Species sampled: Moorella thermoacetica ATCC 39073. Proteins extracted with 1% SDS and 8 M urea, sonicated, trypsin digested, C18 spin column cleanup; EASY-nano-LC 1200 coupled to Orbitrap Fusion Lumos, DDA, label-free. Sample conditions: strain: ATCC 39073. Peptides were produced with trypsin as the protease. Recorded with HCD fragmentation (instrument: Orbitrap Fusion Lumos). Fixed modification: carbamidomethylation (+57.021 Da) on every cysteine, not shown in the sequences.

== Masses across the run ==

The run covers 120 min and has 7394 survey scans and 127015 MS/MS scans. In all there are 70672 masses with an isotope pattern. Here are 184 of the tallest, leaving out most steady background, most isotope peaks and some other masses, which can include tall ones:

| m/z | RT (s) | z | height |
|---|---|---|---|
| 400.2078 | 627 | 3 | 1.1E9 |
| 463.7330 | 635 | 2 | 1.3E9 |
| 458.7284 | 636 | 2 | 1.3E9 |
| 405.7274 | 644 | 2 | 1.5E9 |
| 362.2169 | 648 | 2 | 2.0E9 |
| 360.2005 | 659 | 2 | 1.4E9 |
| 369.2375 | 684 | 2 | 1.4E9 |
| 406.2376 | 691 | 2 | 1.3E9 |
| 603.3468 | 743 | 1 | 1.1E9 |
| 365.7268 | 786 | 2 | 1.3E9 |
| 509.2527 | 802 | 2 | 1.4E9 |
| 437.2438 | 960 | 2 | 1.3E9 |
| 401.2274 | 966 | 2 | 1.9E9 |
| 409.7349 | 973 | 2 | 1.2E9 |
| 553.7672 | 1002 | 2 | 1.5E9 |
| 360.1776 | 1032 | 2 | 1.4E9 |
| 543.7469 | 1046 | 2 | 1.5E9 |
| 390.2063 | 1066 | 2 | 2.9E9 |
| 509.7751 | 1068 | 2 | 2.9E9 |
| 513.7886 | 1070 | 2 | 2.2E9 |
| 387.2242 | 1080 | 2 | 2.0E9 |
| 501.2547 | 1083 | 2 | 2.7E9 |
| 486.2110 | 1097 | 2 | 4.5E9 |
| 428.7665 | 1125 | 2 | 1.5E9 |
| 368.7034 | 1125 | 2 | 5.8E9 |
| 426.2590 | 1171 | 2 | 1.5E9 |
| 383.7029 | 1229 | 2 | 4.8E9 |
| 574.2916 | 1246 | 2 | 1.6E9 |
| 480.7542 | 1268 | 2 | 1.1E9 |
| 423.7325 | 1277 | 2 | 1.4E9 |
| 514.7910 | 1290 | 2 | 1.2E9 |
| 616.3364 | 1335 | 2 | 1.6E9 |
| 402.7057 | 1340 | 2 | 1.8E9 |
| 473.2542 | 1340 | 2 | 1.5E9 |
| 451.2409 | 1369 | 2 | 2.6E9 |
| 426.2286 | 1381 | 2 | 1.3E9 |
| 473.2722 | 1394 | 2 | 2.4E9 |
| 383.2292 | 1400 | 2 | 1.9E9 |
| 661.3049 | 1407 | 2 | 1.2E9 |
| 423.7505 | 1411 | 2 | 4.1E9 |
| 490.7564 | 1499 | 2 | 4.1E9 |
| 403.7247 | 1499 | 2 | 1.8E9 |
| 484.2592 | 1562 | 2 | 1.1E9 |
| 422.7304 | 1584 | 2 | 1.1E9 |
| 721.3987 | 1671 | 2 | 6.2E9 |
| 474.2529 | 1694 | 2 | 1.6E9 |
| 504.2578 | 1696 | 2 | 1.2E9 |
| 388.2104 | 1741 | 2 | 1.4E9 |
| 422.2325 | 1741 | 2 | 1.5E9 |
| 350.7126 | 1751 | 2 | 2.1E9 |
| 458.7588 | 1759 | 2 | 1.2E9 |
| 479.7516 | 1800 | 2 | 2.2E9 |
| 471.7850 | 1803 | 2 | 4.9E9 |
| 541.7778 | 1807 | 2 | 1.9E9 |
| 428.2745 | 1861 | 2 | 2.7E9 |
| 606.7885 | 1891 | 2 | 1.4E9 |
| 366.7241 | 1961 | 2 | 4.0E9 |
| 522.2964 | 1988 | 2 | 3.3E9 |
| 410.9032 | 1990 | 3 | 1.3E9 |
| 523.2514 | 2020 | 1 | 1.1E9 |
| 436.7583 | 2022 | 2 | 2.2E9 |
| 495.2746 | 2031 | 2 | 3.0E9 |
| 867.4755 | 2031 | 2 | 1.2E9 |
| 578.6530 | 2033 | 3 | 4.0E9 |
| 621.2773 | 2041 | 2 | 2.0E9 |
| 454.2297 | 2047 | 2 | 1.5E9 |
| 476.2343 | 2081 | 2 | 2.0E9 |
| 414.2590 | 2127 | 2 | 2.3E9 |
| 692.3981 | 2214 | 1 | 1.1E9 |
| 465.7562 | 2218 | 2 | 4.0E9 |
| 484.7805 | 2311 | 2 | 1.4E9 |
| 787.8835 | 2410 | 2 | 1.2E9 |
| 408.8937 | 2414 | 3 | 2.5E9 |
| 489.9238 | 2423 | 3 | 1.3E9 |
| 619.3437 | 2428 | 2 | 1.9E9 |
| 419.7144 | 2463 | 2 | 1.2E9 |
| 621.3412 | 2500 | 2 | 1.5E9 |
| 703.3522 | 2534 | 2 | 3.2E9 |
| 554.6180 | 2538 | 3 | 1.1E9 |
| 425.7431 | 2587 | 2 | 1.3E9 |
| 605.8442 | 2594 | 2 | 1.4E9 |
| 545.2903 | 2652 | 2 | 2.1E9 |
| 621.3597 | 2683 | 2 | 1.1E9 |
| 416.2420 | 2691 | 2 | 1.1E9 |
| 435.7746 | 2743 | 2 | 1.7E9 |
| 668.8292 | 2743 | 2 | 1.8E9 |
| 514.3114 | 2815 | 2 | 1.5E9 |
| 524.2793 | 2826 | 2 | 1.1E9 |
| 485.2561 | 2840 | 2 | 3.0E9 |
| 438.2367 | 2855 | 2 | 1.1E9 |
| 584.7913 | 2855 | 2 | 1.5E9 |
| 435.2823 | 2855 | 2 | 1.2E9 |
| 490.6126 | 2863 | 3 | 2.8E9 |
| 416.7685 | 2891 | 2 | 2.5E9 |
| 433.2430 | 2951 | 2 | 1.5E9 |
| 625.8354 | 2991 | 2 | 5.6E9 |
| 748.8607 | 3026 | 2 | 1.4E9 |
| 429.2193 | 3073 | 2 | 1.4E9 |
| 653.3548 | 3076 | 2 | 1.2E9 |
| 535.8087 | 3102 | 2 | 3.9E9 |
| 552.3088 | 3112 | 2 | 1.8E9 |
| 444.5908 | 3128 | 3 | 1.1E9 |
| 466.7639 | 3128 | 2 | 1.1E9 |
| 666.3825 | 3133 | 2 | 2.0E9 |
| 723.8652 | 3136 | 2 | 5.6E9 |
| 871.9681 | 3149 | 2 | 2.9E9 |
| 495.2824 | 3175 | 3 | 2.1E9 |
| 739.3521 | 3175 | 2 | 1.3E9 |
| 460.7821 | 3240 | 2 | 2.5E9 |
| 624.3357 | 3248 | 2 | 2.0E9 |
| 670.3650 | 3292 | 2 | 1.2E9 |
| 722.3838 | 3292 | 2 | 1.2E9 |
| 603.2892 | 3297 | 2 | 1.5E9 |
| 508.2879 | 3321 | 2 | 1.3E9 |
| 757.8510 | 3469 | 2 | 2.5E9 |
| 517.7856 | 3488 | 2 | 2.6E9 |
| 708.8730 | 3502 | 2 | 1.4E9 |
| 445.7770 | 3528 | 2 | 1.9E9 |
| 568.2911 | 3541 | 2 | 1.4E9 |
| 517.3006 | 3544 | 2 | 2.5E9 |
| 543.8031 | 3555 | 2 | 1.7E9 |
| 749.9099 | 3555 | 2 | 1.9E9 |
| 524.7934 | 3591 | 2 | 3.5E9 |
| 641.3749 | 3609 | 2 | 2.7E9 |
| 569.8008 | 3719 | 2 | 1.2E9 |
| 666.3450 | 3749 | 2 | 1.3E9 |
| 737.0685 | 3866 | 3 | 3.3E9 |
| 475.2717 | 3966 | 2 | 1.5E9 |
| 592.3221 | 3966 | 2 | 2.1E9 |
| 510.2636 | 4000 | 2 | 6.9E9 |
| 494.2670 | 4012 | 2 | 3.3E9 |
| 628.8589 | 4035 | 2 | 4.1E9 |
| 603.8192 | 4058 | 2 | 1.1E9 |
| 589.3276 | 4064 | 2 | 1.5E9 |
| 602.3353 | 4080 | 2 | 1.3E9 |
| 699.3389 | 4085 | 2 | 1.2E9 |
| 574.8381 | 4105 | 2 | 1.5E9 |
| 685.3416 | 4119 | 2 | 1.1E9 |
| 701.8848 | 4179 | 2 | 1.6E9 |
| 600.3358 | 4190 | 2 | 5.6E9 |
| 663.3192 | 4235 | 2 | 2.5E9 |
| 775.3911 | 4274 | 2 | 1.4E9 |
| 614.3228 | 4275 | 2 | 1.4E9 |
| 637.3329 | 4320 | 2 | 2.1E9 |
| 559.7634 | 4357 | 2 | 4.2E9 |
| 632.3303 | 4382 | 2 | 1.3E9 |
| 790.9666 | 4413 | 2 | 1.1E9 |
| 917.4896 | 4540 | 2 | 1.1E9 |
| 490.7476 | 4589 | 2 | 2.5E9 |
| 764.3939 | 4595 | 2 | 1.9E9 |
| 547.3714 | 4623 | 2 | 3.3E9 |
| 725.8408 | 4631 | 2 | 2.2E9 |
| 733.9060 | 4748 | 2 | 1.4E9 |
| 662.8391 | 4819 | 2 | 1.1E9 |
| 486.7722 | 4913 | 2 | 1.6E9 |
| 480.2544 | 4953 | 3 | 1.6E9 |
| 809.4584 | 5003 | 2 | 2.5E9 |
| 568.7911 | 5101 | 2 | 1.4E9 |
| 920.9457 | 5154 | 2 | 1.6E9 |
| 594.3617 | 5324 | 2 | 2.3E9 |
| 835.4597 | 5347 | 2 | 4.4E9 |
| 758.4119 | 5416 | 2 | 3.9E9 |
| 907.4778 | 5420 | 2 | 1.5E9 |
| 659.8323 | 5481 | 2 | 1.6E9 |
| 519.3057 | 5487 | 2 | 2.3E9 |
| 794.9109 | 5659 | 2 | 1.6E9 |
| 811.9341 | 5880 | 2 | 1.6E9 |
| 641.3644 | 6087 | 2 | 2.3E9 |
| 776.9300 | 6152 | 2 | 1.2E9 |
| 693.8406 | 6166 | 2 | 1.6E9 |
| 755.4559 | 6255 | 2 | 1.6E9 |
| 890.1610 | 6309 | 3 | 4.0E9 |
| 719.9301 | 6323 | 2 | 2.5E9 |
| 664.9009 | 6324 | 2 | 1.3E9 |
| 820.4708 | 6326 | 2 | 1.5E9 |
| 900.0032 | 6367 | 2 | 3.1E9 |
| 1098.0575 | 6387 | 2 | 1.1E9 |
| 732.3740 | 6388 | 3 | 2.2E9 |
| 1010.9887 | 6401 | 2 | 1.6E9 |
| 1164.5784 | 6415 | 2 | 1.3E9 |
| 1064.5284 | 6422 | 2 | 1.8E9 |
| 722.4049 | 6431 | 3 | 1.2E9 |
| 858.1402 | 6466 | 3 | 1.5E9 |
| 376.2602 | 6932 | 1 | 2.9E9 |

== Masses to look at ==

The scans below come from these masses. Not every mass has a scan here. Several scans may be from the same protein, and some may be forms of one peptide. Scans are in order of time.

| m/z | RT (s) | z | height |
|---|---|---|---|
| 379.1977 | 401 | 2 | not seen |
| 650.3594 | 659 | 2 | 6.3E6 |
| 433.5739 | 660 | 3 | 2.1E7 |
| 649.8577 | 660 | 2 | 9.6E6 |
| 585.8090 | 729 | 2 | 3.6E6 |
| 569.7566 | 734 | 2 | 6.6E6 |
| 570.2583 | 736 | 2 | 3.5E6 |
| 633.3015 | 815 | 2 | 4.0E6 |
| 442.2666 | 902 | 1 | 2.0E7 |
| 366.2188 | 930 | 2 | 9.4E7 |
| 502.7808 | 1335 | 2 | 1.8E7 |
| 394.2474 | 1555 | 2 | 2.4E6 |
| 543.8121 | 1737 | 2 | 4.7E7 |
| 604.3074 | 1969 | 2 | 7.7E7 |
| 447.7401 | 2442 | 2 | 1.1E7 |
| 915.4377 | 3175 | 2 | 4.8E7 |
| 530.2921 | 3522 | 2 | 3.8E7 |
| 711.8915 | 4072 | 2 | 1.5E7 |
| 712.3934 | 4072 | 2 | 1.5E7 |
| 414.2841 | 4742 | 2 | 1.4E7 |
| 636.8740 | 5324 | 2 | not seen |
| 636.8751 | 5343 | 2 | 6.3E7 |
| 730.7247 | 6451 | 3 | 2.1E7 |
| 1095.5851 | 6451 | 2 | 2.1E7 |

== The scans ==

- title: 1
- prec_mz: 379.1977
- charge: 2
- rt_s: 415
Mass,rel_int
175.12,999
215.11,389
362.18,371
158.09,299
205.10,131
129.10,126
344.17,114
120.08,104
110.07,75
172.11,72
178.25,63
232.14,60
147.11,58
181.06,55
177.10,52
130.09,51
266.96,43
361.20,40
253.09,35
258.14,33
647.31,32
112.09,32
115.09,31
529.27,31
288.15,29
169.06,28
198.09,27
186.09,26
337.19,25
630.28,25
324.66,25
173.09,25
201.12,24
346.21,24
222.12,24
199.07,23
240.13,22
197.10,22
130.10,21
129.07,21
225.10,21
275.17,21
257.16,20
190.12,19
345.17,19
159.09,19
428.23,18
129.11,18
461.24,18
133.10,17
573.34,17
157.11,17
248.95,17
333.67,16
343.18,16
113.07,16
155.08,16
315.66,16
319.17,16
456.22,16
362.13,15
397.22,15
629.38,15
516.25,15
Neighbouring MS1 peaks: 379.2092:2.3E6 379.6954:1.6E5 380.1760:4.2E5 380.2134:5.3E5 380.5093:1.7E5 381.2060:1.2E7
Top hit: not identified

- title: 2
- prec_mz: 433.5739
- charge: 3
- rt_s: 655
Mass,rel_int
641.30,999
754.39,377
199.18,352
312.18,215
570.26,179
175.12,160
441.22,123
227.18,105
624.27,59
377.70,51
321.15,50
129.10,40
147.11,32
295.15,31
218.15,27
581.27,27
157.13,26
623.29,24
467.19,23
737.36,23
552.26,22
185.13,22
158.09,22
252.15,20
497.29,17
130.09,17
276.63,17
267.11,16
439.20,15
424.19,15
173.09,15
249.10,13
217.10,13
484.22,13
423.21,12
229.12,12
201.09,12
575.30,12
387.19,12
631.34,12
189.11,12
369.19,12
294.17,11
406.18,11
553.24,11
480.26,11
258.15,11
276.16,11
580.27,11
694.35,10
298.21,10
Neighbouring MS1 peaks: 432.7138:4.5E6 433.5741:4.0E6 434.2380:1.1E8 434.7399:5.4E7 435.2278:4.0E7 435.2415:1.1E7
Top hit: KRPDQVAVEEK [fairly confident, 90%]
Protein: Metalloprotease TldD (Moth_1542, Q2RI88)
Annotation:
129.10	y1-H2O
130.09	y1-NH3
147.11	y1
258.15	y2-H2O
276.16	y2
387.19	y3-H2O
480.26	b4-NH3
497.29	b4
575.30	y5

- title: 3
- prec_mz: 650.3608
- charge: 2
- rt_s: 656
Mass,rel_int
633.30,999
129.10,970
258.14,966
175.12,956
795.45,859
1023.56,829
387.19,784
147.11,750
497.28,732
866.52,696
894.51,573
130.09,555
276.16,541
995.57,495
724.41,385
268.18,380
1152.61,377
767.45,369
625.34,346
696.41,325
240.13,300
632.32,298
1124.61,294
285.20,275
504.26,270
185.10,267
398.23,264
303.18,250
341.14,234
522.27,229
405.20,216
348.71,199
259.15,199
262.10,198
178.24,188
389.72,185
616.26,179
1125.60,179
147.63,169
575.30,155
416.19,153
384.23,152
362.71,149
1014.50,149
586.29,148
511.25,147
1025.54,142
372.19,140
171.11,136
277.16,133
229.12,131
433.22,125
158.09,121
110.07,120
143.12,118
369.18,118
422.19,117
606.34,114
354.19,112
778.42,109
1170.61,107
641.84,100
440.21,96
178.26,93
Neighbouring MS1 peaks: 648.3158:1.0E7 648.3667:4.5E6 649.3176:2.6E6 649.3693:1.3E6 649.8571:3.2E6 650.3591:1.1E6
Top hit: KRPDQVAVEEK isolated at M+1 [confident, 99%]
Protein: Metalloprotease TldD (Moth_1542, Q2RI88)
Annotation:
129.10	y1-H2O
130.09	y1-NH3
143.12	int. VA-CO
147.11	y1
171.11	int. VA
229.12	int. VE
258.14	y2-H2O
268.18	b2-NH3
276.16	y2
285.20	b2
341.14	int. PDQ
354.19	b6-NH3++
362.71	b6++
387.19	y3-H2O
389.72	b7-NH3++
398.23	b7++
405.20	y3
440.21	int. PDQV
497.28	b4
504.26	y4
511.25	int. PDQVA
575.30	y5
625.34	b5
696.41	a6
724.41	b6
767.45	a7
778.42	b7-NH3
795.45	b7
866.52	a8
894.51	b8
995.57	a9
1014.50	y9
1023.56	b9
1124.61	a10
1152.61	b10
1170.61	y10

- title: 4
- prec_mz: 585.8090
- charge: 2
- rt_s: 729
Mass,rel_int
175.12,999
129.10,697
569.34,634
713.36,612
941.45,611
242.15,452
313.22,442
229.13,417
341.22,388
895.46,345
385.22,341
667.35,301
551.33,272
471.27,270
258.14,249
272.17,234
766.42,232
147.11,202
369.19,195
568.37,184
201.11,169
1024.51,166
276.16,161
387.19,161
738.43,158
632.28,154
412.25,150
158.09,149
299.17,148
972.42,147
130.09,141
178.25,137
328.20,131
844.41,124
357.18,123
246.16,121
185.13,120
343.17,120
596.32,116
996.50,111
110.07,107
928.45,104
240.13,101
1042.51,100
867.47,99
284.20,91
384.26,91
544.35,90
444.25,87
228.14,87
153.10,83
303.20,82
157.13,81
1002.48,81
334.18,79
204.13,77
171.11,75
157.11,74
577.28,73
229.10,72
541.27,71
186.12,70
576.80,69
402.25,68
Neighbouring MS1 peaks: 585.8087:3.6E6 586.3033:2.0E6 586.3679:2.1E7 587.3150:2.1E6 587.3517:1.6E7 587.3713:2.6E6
Compared with scan 2, the neutral mass is about 128.10 Da lighter. Recurring here: that scan's y1 and y2. Shifted by that mass: scan 2's b4 to 369.19 (b3 here).
Top hit: RPDQVAVEEK [confident, 99%]
Protein: Metalloprotease TldD (Moth_1542, Q2RI88)
Annotation:
129.10	y1-H2O
130.09	y1-NH3
147.11	y1
258.14	y2-H2O
276.16	y2
334.18	b6++
369.19	b3
387.19	y3-H2O
576.80	p-H2O++
596.32	b5
667.35	b6
738.43	a7
766.42	b7
867.47	a8
895.46	b8
996.50	y9-H2O
1024.51	b9

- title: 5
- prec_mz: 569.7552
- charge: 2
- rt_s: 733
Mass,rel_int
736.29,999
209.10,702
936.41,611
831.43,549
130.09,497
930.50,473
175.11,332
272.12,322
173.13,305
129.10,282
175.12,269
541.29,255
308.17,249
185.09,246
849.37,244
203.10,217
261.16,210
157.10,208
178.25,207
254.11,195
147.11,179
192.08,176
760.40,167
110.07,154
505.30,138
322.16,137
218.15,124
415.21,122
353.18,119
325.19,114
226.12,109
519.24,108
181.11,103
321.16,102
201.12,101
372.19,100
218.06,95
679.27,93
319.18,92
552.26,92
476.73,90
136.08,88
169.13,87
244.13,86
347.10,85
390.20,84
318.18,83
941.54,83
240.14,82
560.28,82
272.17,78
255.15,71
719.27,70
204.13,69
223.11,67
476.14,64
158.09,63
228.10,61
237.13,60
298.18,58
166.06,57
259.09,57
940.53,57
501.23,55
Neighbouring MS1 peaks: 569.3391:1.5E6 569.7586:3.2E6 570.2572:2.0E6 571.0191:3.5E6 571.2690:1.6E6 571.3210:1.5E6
Top hit: TTSIGCEENK [confident, 99%]
Protein: Metalloprotease TldD (Moth_1542, Q2RI88)
Annotation:
129.10	y1-H2O
130.09	y1-NH3
147.11	y1
175.11	a2
185.09	b2-H2O
203.10	b2
244.13	y2-NH3
261.16	y2
272.12	b3-H2O
347.10	int. GCE
372.19	y3-H2O
390.20	y3
476.14	int. GCEE
501.23	y4-H2O
519.24	y4
679.27	y5
719.27	y6-NH3
736.29	y6
849.37	y7
936.41	y8

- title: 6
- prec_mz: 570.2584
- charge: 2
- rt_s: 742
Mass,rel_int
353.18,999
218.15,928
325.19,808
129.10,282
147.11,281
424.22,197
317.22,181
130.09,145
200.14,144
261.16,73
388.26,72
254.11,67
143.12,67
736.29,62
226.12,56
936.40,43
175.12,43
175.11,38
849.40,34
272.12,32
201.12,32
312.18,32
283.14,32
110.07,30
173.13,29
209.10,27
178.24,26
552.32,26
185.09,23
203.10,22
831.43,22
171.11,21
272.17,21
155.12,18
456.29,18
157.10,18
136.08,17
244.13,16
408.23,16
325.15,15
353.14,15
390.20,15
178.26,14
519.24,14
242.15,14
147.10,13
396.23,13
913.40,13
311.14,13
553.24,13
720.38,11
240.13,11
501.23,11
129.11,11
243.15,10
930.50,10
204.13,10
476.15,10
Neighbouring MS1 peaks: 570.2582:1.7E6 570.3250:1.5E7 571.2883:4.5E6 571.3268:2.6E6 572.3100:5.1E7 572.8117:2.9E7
Top hit: TTSIGCEENK isolated at M+1 [fairly confident, 90%]
Protein: Metalloprotease TldD (Moth_1542, Q2RI88)
Annotation:
129.10	y1-H2O
130.09	y1-NH3
147.11	y1
175.11	a2
185.09	b2-H2O
203.10	b2
243.15	y2-H2O
244.13	y2-NH3
261.16	y2
272.12	b3-H2O
390.20	y3
501.23	y4-H2O
519.24	y4
736.29	y6
936.40	y8

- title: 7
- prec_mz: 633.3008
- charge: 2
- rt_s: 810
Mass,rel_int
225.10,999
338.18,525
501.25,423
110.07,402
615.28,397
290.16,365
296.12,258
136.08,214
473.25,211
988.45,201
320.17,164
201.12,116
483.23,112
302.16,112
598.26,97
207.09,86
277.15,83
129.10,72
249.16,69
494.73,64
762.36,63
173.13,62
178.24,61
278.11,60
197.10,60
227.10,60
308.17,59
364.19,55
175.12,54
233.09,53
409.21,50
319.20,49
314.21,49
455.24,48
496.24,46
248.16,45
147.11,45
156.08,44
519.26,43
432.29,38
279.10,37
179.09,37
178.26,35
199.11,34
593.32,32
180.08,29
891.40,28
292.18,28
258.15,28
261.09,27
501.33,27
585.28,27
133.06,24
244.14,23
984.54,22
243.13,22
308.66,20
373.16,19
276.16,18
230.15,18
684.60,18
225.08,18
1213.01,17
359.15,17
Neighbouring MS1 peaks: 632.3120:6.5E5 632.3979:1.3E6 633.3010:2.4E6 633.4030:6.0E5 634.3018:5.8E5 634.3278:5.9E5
Top hit: no confident match

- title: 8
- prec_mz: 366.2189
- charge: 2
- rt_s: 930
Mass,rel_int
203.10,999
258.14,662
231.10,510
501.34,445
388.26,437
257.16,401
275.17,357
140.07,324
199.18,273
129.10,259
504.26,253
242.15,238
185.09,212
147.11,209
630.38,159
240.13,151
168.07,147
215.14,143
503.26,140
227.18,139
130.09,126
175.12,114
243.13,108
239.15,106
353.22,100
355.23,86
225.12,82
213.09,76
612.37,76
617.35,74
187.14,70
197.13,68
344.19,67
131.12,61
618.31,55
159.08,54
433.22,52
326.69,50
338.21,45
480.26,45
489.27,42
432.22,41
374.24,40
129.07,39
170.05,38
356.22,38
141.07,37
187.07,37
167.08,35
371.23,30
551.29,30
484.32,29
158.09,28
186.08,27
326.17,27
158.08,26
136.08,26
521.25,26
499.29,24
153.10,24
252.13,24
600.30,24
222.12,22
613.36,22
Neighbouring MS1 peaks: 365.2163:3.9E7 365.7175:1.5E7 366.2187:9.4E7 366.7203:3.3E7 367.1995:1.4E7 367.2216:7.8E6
Top hit: ETILAGK [tentative, 60%] / something unlisted [tentative, 40%]
Annotation:
129.07	int. AG
129.10	y1-H2O
130.09	y1-NH3
147.11	y1
187.14	int. TI-CO
197.13	int. TI-H2O
199.18	int. IL-CO
203.10	a2
213.09	b2-H2O
215.14	int. TI
227.18	int. IL
231.10	b2
242.15	int. LAG
257.16	y3-H2O
258.14	y3-NH3
275.17	y3
326.17	b3-H2O
355.23	int. ILAG
371.23	y4-NH3
388.26	y4
484.32	y5-NH3
501.34	y5

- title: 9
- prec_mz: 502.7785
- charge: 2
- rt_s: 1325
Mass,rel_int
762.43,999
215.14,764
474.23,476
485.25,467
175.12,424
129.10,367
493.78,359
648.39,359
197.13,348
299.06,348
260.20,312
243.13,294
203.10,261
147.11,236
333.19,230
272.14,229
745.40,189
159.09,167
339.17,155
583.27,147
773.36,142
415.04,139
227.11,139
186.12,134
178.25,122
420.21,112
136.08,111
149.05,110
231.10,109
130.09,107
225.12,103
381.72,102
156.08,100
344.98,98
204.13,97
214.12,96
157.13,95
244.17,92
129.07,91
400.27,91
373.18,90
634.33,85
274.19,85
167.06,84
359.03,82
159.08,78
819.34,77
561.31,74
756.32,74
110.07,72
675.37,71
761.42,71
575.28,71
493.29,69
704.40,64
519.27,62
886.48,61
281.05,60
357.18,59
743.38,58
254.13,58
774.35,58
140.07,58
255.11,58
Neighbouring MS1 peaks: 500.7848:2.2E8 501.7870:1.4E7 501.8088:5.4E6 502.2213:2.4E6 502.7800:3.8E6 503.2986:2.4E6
Top hit: EINFTRPK [confident, 99%]
Protein: Metalloprotease TldD (Moth_1542, Q2RI88)
Annotation:
129.10	y1-H2O
130.09	y1-NH3
147.11	y1
215.14	a2
225.12	b2-H2O
243.13	b2
244.17	y2
339.17	b3-H2O
357.18	b3
381.72	y6++
400.27	y3
493.78	p-H2O++
519.27	int. NFTR
648.39	y5
743.38	b6-H2O
745.40	y6-NH3
762.43	y6

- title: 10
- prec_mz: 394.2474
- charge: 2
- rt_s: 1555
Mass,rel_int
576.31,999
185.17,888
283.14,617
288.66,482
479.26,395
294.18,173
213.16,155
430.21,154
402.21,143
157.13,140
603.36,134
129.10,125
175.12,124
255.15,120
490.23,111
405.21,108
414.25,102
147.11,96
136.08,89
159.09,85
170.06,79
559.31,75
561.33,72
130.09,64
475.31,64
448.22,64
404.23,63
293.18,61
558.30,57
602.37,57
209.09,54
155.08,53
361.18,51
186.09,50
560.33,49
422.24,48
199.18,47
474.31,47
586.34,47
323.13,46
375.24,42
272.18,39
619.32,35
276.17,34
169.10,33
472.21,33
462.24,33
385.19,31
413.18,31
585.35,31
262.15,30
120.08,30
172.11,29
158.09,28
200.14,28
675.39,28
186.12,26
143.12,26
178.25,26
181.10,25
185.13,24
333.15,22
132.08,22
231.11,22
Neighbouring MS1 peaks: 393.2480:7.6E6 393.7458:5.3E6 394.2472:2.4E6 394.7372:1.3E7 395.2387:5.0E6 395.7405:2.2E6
Top hit: AIQVLSR isolated at M+1 [leaning, 65%] / something unlisted [doubtful, 35%]
Protein: Uncharacterized protein (Moth_1001, Q2RJS3), if the peptide is right
Annotation:
157.13	a2
158.09	y1-NH3
175.12	y1
185.13	b2
262.15	y2
375.24	y3
474.31	y4
602.37	y5
603.36	y5 M+1

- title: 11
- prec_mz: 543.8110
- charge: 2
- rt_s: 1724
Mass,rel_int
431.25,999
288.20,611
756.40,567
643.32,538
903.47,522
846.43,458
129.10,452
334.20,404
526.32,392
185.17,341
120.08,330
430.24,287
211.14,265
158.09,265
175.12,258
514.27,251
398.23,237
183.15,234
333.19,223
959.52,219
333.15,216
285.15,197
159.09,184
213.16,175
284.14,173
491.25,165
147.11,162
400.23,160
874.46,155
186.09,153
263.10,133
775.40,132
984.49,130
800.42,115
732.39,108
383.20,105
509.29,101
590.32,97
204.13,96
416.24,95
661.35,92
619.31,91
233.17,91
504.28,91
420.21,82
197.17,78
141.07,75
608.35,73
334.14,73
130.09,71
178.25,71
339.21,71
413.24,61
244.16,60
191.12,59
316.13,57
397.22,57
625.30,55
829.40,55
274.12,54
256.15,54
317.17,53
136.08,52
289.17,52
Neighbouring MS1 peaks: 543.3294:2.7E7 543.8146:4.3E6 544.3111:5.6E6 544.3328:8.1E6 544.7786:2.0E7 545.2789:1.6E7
Top hit: LVVNAVATDGK [fairly confident, 90%]
Protein: Metalloprotease TldD (Moth_1542, Q2RI88)
Annotation:
129.10	y1-H2O
130.09	y1-NH3
147.11	y1
185.17	a2
204.13	y2
213.16	b2
420.21	y4
491.25	y5
590.32	y6
661.35	y7
775.40	y8
874.46	y9
Likely interfering peptide: KINIDTDIR, 2+, precursor 544.31. Ions: y1 175.12, y2 288.20, y4 504.28, y5 619.31, y6 732.39, b7 800.42, y7 846.43, y8 959.52

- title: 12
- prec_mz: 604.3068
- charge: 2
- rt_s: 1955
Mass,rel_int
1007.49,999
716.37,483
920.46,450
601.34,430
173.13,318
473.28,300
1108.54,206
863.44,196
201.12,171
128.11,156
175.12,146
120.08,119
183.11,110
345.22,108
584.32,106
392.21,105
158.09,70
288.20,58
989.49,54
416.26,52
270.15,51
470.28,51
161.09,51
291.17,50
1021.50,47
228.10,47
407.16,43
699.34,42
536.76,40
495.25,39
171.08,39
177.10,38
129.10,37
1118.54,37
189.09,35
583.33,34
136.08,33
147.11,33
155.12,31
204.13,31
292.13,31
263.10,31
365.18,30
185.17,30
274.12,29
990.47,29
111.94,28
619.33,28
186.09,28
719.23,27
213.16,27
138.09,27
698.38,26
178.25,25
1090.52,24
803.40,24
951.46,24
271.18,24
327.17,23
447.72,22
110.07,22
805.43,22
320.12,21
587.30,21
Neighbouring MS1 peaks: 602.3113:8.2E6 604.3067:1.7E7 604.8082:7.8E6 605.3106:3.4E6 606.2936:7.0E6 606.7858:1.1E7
Top hit: VTSGFDQGAGIR [confident, 99%]
Protein: Metalloprotease TldD (Moth_1542, Q2RI88)
Annotation:
120.08	F immonium
158.09	y1-NH3
161.09	int. TS-CO
171.08	int. TS-H2O
173.13	a2
175.12	y1
183.11	b2-H2O
186.09	int. QG
189.09	int. TS
201.12	b2
263.10	int. FD
270.15	b3-H2O
271.18	y2-NH3
274.12	int. SGF-H2O
288.20	y2
292.13	int. SGF
320.12	int. GFD
327.17	b4-H2O
345.22	y3
407.16	int. SGFD
416.26	y4
473.28	y5
495.25	y10-H2O++
584.32	y6-NH3
601.34	y6
699.34	y7-NH3
716.37	y7
863.44	y8
920.46	y9
989.49	y10-H2O
990.47	y10-NH3
1007.49	y10
1090.52	y11-H2O
1108.54	y11

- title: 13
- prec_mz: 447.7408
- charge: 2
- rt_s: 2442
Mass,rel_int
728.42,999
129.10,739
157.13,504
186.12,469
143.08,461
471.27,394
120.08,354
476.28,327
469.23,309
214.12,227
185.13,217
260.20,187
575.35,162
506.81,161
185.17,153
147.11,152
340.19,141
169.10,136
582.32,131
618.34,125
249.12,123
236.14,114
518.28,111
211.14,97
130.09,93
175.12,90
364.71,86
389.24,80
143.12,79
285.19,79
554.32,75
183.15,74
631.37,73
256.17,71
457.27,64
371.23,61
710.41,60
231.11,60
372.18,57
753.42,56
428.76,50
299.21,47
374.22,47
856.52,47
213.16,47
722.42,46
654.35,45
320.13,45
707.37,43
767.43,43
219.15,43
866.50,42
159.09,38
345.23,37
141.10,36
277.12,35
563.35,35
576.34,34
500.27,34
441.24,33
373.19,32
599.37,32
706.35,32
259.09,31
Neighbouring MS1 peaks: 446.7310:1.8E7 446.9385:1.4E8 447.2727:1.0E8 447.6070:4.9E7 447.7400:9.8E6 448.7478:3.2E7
Top hit: GDFVSITR [fairly confident, 85%] / DFIEEIK isolated at M+1 [doubtful, 10%]
Protein: Uncharacterized protein (Moth_1001, Q2RJS3)
Annotation (best match):
120.08	F immonium
175.12	y1
320.13	b3
476.28	y4
575.35	y5
722.42	y6
Likely interfering peptide: AAAIVGKPLEELK, 3+, precursor 446.94. Ions: b2 143.08, y1 147.11, b3 214.12, y2 260.20, y3 389.24, y4 518.28, y5 631.37, y6 728.42, y7 856.52

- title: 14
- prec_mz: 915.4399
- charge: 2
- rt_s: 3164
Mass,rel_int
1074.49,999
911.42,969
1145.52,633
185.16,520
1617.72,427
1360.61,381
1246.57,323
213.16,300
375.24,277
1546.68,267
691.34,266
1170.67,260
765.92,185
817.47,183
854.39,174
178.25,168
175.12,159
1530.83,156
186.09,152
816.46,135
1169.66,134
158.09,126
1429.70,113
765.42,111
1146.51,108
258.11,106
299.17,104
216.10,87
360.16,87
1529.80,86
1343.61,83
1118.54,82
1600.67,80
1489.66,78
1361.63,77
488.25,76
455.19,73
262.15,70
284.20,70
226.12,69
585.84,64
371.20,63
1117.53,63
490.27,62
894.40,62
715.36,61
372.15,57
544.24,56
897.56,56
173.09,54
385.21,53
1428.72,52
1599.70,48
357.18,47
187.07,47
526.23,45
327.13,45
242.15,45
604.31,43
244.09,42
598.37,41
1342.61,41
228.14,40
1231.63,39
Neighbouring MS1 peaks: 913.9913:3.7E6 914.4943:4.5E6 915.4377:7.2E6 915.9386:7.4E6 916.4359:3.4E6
Top hit: VIAGENTAYGYSNDLSR [confident, 99%]
Protein: Metalloprotease TldD (Moth_1542, Q2RI88)
Annotation:
158.09	y1-NH3
173.09	int. TA
175.12	y1
185.16	a2
187.07	int. GE
213.16	b2
216.10	int. NT
242.15	int. IAG
244.09	int. EN
258.11	int. AGE
262.15	y2
284.20	b3
371.20	int. IAGE
372.15	int. AGEN
375.24	y3
455.19	int. AYGY
490.27	y4
604.31	y5
691.34	y6
854.39	y7
894.40	y8-NH3
911.42	y8
1074.49	y9
1145.52	y10
1246.57	y11
1342.61	y12-H2O
1360.61	y12
1489.66	y13
1546.68	y14
1599.70	y15-H2O
1617.72	y15

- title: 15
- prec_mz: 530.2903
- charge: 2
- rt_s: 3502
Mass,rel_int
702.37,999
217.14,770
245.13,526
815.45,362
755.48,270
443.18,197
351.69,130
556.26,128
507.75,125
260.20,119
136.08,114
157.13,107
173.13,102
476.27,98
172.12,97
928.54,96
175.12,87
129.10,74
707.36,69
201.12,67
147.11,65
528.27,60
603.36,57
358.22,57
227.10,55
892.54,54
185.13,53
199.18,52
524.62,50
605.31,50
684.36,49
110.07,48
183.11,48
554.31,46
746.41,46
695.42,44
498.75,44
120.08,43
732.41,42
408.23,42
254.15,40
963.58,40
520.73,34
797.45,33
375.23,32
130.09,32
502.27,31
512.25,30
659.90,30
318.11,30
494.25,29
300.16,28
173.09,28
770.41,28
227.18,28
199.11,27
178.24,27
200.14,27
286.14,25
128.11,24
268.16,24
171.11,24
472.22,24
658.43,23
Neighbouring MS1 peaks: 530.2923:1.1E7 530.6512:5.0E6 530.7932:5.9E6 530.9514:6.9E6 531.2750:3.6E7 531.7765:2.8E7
Top hit: MLLPETDLK [confident, 99%]
Protein: Metalloprotease TldD (Moth_1542, Q2RI88)
Annotation:
129.10	y1-H2O
130.09	y1-NH3
147.11	y1
199.11	int. PE-CO
199.18	int. LL-CO
217.14	a2
227.10	int. PE
227.18	int. LL
245.13	b2
260.20	y2
351.69	y6++
358.22	b3
375.23	y3
408.23	y7++
443.18	int. PETD
476.27	y4
556.26	int. PETDL
605.31	y5
684.36	y6-H2O
702.37	y6
797.45	y7-H2O
815.45	y7
928.54	y8
Likely interfering peptide: VTAILEAHPGITVIR, 3+, precursor 530.65. Ions: y1 175.12, b2 201.12, y6 658.43, y7 755.48, y8 892.54, y9 963.58

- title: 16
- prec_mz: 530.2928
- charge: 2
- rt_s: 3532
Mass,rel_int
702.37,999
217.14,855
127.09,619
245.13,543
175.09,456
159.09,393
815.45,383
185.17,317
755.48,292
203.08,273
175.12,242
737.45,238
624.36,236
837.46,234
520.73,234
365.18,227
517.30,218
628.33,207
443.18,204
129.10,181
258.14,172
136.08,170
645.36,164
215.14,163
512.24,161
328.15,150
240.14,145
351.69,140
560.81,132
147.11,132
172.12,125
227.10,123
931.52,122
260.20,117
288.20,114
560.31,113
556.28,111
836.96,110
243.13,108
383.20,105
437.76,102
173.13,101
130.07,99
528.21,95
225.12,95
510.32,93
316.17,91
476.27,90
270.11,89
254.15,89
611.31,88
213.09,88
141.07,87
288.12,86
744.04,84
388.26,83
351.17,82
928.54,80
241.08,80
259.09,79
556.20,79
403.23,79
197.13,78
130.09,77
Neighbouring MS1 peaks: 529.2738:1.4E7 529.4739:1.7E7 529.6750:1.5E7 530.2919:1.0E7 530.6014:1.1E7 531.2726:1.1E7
The same precursor as scan 15. Recurring here: scan 15's b2, y1, y2, y4, y6, y6++, y7 and y8.
Top hit: MLLPETDLK [confident, 99%]
Protein: Metalloprotease TldD (Moth_1542, Q2RI88)
Annotation:
129.10	y1-H2O
130.09	y1-NH3
147.11	y1
217.14	a2
245.13	b2
260.20	y2
328.15	int. PET
351.69	y6++
443.18	int. PETD
476.27	y4
702.37	y6
815.45	y7
928.54	y8

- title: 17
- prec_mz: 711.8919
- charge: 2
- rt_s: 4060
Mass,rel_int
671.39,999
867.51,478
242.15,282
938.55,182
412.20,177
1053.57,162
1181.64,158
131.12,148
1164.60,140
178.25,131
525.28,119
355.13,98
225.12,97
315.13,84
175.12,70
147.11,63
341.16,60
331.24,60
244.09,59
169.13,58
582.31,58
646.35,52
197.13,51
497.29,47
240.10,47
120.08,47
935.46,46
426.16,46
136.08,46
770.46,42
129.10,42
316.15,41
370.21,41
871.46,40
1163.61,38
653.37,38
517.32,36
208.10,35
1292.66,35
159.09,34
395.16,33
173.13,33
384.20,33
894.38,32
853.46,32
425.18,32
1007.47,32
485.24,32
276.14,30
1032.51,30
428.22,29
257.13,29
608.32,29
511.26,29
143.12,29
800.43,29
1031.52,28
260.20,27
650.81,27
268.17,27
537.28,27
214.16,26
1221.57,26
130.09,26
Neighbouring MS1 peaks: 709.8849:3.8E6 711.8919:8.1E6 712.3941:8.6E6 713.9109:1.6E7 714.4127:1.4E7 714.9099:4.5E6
Top hit: LQQDAPVPGWALK [confident, 99%]
Protein: Uncharacterized protein (Moth_1001, Q2RJS3)
Annotation:
129.10	y1-H2O
130.09	y1-NH3
147.11	y1
159.09	W immonium
169.13	int. PV-CO
197.13	int. PV
214.16	a2
225.12	b2-NH3
242.15	b2
244.09	int. QD
257.13	int. QQ
260.20	y2
268.17	int. APV
315.13	int. QDA
331.24	y3
341.16	int. PGW
370.21	b3
412.20	int. PGWA
485.24	b4
517.32	y4
525.28	int. PGWAL
537.28	int. PVPGW
582.31	y11-H2O++
608.32	int. PVPGWA
646.35	y12-H2O++
671.39	y6
770.46	y7
867.51	y8
938.55	y9
1053.57	y10
1164.60	y11-NH3
1181.64	y11
1292.66	y12-NH3

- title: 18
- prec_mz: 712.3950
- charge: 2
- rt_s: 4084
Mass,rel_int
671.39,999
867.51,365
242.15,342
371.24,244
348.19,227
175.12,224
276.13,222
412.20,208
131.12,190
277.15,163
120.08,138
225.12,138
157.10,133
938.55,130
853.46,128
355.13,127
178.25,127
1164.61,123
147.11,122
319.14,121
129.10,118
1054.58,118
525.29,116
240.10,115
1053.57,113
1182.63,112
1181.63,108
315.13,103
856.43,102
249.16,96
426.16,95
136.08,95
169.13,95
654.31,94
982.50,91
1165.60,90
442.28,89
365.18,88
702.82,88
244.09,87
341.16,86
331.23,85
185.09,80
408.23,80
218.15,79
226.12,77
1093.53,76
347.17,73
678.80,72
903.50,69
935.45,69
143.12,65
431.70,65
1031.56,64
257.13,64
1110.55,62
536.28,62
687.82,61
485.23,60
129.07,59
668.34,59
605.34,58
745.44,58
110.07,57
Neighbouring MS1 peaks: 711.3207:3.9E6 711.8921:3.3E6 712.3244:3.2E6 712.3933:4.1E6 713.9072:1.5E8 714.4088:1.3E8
Top hit: LQQDAPVPGWALK isolated at M+1 [confident, 99%]
Protein: Uncharacterized protein (Moth_1001, Q2RJS3)
Annotation:
129.10	y1-H2O
147.11	y1
225.12	b2-NH3
242.15	b2
315.13	int. QDA
331.23	y3
341.16	int. PGW
412.20	int. PGWA
485.23	b4
671.39	y6
867.51	y8
938.55	y9
1053.57	y10
1054.58	y10 M+1
1164.61	y11-NH3
1181.63	y11
1182.63	y11 M+1

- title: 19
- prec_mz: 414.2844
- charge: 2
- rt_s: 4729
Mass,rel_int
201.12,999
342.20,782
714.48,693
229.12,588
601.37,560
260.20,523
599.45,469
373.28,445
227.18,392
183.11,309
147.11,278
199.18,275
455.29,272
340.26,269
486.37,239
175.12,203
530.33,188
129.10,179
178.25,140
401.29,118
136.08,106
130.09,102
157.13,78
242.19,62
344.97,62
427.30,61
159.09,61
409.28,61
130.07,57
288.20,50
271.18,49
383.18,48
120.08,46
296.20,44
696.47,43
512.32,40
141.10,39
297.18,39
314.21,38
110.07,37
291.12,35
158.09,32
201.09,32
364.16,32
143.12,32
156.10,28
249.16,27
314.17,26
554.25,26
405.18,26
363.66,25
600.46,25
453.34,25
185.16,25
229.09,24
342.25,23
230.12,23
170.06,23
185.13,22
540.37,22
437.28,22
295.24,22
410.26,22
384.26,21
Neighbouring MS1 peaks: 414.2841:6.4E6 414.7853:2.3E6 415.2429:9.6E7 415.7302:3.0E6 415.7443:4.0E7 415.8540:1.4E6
Top hit: LDLIILK [confident, 99%]
Protein: Uncharacterized protein (Moth_1001, Q2RJS3)
Annotation:
129.10	y1-H2O
130.09	y1-NH3
147.11	y1
199.18	int. LI-CO
201.12	a2
227.18	int. LI
229.12	b2
242.19	y2-H2O
260.20	y2
314.21	a3
340.26	int. LII
342.20	b3
373.28	y3
427.30	a4
437.28	b4-H2O
453.34	int. LIIL
455.29	b4
486.37	y4
599.45	y5
696.47	y6-H2O
714.48	y6

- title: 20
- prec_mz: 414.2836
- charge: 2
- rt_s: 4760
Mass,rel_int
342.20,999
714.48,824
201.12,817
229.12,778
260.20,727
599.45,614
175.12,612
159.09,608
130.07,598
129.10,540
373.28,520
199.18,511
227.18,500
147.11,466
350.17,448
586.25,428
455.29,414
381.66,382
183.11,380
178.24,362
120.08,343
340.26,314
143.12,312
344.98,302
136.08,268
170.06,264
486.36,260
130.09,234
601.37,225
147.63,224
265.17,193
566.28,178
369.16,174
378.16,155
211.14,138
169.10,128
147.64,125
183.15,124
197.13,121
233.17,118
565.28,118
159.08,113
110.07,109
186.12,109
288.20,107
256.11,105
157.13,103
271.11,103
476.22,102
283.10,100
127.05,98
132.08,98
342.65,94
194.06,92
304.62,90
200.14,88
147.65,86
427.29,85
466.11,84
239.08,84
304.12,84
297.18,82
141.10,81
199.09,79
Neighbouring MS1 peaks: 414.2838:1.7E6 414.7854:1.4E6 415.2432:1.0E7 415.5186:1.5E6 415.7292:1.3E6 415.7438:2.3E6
Same precursor as scan 19. Recurring here: scan 19's b3, b4, y1, y2, y3, y4, y5 and y6.
Top hit: LDLIILK [confident, 99%]
Protein: Uncharacterized protein (Moth_1001, Q2RJS3)
Annotation:
129.10	y1-H2O
130.09	y1-NH3
147.11	y1
201.12	a2
229.12	b2
260.20	y2
340.26	int. LII
342.20	b3
373.28	y3
427.29	a4
455.29	b4
486.36	y4
599.45	y5
714.48	y6

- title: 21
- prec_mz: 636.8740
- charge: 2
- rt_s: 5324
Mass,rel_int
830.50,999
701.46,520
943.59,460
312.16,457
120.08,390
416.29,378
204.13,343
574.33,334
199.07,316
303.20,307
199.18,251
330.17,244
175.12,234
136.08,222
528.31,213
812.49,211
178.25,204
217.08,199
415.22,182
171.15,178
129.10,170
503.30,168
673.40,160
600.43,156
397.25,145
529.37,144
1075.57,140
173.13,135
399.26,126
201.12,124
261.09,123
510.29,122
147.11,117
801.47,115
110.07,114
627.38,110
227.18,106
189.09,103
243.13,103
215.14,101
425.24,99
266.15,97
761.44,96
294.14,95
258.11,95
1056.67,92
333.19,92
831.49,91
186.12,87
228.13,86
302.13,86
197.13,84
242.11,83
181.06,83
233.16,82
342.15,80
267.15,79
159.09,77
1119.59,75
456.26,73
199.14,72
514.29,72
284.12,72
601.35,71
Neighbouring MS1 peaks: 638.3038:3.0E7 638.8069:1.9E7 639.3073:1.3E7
Top hit: ESLIETAILVGK [confident, 99%]
Protein: Metalloprotease TldD (Moth_1542, Q2RI88)
Annotation:
129.10	y1-H2O
147.11	y1
173.13	int. SL-CO
186.12	y2-H2O
189.09	a2
199.07	b2-H2O
199.18	int. LI-CO
201.12	int. SL
204.13	y2
215.14	int. IE-CO
217.08	b2
227.18	int. LI
243.13	int. IE
284.12	int. ETA-H2O
302.13	int. ETA
303.20	y3
312.16	b3-H2O
330.17	b3
399.26	y4-NH3
416.29	y4
425.24	b4-H2O
529.37	y5
701.46	y7
812.49	y8-H2O
830.50	y8
943.59	y9
1056.67	y10

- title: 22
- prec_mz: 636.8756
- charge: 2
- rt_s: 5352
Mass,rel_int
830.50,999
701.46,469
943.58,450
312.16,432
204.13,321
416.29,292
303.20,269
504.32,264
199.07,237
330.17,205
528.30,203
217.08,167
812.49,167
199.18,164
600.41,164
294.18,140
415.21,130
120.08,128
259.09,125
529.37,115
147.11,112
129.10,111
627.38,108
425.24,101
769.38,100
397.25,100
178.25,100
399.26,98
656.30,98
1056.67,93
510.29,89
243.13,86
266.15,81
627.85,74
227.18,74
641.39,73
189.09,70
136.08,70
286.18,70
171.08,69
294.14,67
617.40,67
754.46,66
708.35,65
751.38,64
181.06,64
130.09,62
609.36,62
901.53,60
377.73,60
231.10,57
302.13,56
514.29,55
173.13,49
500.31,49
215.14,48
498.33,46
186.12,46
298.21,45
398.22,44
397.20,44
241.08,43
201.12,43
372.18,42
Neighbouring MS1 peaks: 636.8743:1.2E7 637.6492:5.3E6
The same precursor as scan 21 and at about the same time. Recurring here: scan 21's y2, y3, y4, y5, y7, y8, y9 and y10.
Top hit: ESLIETAILVGK [confident, 99%]
Protein: Metalloprotease TldD (Moth_1542, Q2RI88)
Annotation:
129.10	y1-H2O
130.09	y1-NH3
147.11	y1
173.13	int. SL-CO
186.12	y2-H2O
189.09	a2
199.07	b2-H2O
199.18	int. LI-CO
201.12	int. SL
204.13	y2
215.14	int. IE-CO
217.08	b2
227.18	int. LI
231.10	int. ET
243.13	int. IE
286.18	y3-NH3
298.21	int. AIL
302.13	int. ETA
303.20	y3
312.16	b3-H2O
330.17	b3
399.26	y4-NH3
416.29	y4
425.24	b4-H2O
529.37	y5
600.41	y6
701.46	y7
812.49	y8-H2O
830.50	y8
943.58	y9
1056.67	y10

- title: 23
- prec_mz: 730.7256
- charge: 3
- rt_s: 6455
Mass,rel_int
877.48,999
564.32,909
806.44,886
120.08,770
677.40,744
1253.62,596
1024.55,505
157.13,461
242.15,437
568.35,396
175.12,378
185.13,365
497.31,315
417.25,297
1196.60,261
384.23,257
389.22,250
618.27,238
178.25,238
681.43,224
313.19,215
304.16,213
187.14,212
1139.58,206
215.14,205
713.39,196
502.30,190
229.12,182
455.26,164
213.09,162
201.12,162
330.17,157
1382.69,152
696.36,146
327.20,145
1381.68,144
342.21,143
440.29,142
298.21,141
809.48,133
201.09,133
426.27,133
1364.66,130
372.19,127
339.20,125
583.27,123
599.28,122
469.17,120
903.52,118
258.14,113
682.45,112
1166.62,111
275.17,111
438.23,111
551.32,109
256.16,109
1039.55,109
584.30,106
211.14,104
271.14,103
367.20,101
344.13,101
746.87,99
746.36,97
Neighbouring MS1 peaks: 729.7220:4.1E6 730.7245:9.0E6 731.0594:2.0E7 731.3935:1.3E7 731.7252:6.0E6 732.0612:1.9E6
Top hit: AILQAALQQGGDFAEIFLER [confident, 99%]
Protein: Metalloprotease TldD (Moth_1542, Q2RI88)
Annotation:
120.08	F immonium
157.13	a2
175.12	y1
185.13	b2
201.09	int. AE
242.15	int. LQ
256.16	int. AAL
271.14	int. QAA
298.21	b3
304.16	y2
313.19	int. LQA
339.20	y5++
384.23	int. LQAA
417.25	y3
426.27	b4
497.31	b5
551.32	b6-NH3
564.32	y4
568.35	b6
677.40	y5
681.43	b7
746.36	y13-H2O++
746.87	y13-H2O++ M+1
806.44	y6
809.48	b8
877.48	y7
1024.55	y8
1139.58	y9
1166.62	b12
1196.60	y10
1253.62	y11
1364.66	y12-NH3
1381.68	y12
1382.69	y12 M+1

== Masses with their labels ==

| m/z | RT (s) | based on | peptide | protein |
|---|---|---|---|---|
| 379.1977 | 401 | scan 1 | unknown | - |
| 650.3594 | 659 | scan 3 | KRPDQVAVEEK isolated at M+1 | Metalloprotease TldD (Q2RI88) |
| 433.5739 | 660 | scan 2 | KRPDQVAVEEK | Metalloprotease TldD (Q2RI88) |
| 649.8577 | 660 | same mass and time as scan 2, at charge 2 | KRPDQVAVEEK | Metalloprotease TldD (Q2RI88) |
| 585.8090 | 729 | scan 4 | RPDQVAVEEK | Metalloprotease TldD (Q2RI88) |
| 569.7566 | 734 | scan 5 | TTSIGCEENK | Metalloprotease TldD (Q2RI88) |
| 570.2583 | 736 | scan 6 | TTSIGCEENK isolated at M+1 | Metalloprotease TldD (Q2RI88) |
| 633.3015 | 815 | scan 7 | unknown | - |
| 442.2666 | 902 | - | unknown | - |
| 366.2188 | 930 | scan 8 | ETILAGK (uncertain) | - |
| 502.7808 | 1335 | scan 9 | EINFTRPK | Metalloprotease TldD (Q2RI88) |
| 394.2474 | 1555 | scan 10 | AIQVLSR isolated at M+1 (uncertain) | Uncharacterized protein (Q2RJS3), if the peptide is right |
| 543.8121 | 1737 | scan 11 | LVVNAVATDGK | Metalloprotease TldD (Q2RI88) |
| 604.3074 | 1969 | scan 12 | VTSGFDQGAGIR | Metalloprotease TldD (Q2RI88) |
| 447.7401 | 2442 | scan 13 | GDFVSITR | Uncharacterized protein (Q2RJS3) |
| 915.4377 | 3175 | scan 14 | VIAGENTAYGYSNDLSR | Metalloprotease TldD (Q2RI88) |
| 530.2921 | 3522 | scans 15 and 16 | MLLPETDLK | Metalloprotease TldD (Q2RI88) |
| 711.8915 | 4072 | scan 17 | LQQDAPVPGWALK | Uncharacterized protein (Q2RJS3) |
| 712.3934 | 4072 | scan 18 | LQQDAPVPGWALK isolated at M+1 | Uncharacterized protein (Q2RJS3) |
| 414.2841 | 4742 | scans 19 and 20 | LDLIILK | Uncharacterized protein (Q2RJS3) |
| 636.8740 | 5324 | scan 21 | ESLIETAILVGK | Metalloprotease TldD (Q2RI88) |
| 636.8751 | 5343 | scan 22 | ESLIETAILVGK | Metalloprotease TldD (Q2RI88) |
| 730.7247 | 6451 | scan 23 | AILQAALQQGGDFAEIFLER | Metalloprotease TldD (Q2RI88) |
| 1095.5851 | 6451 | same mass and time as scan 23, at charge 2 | AILQAALQQGGDFAEIFLER | Metalloprotease TldD (Q2RI88) |

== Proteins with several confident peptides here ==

- Scans 2, 3, 4, 5, 6, 9, 11, 12, 14, 15, 16, 21, 22 and 23: 10 peptides of Metalloprotease TldD (Moth_1542, Q2RI88). These scans cover residues 1-29, 32-41, 45-85, 95-102, 111-121 and 172-182 of its 467 residues.
- Scans 13, 17, 18, 19 and 20: 3 peptides of Uncharacterized protein (Moth_1001, Q2RJS3). These scans cover residues 6-12 and 20-40 of its 129 residues. Scan 10 may belong here too.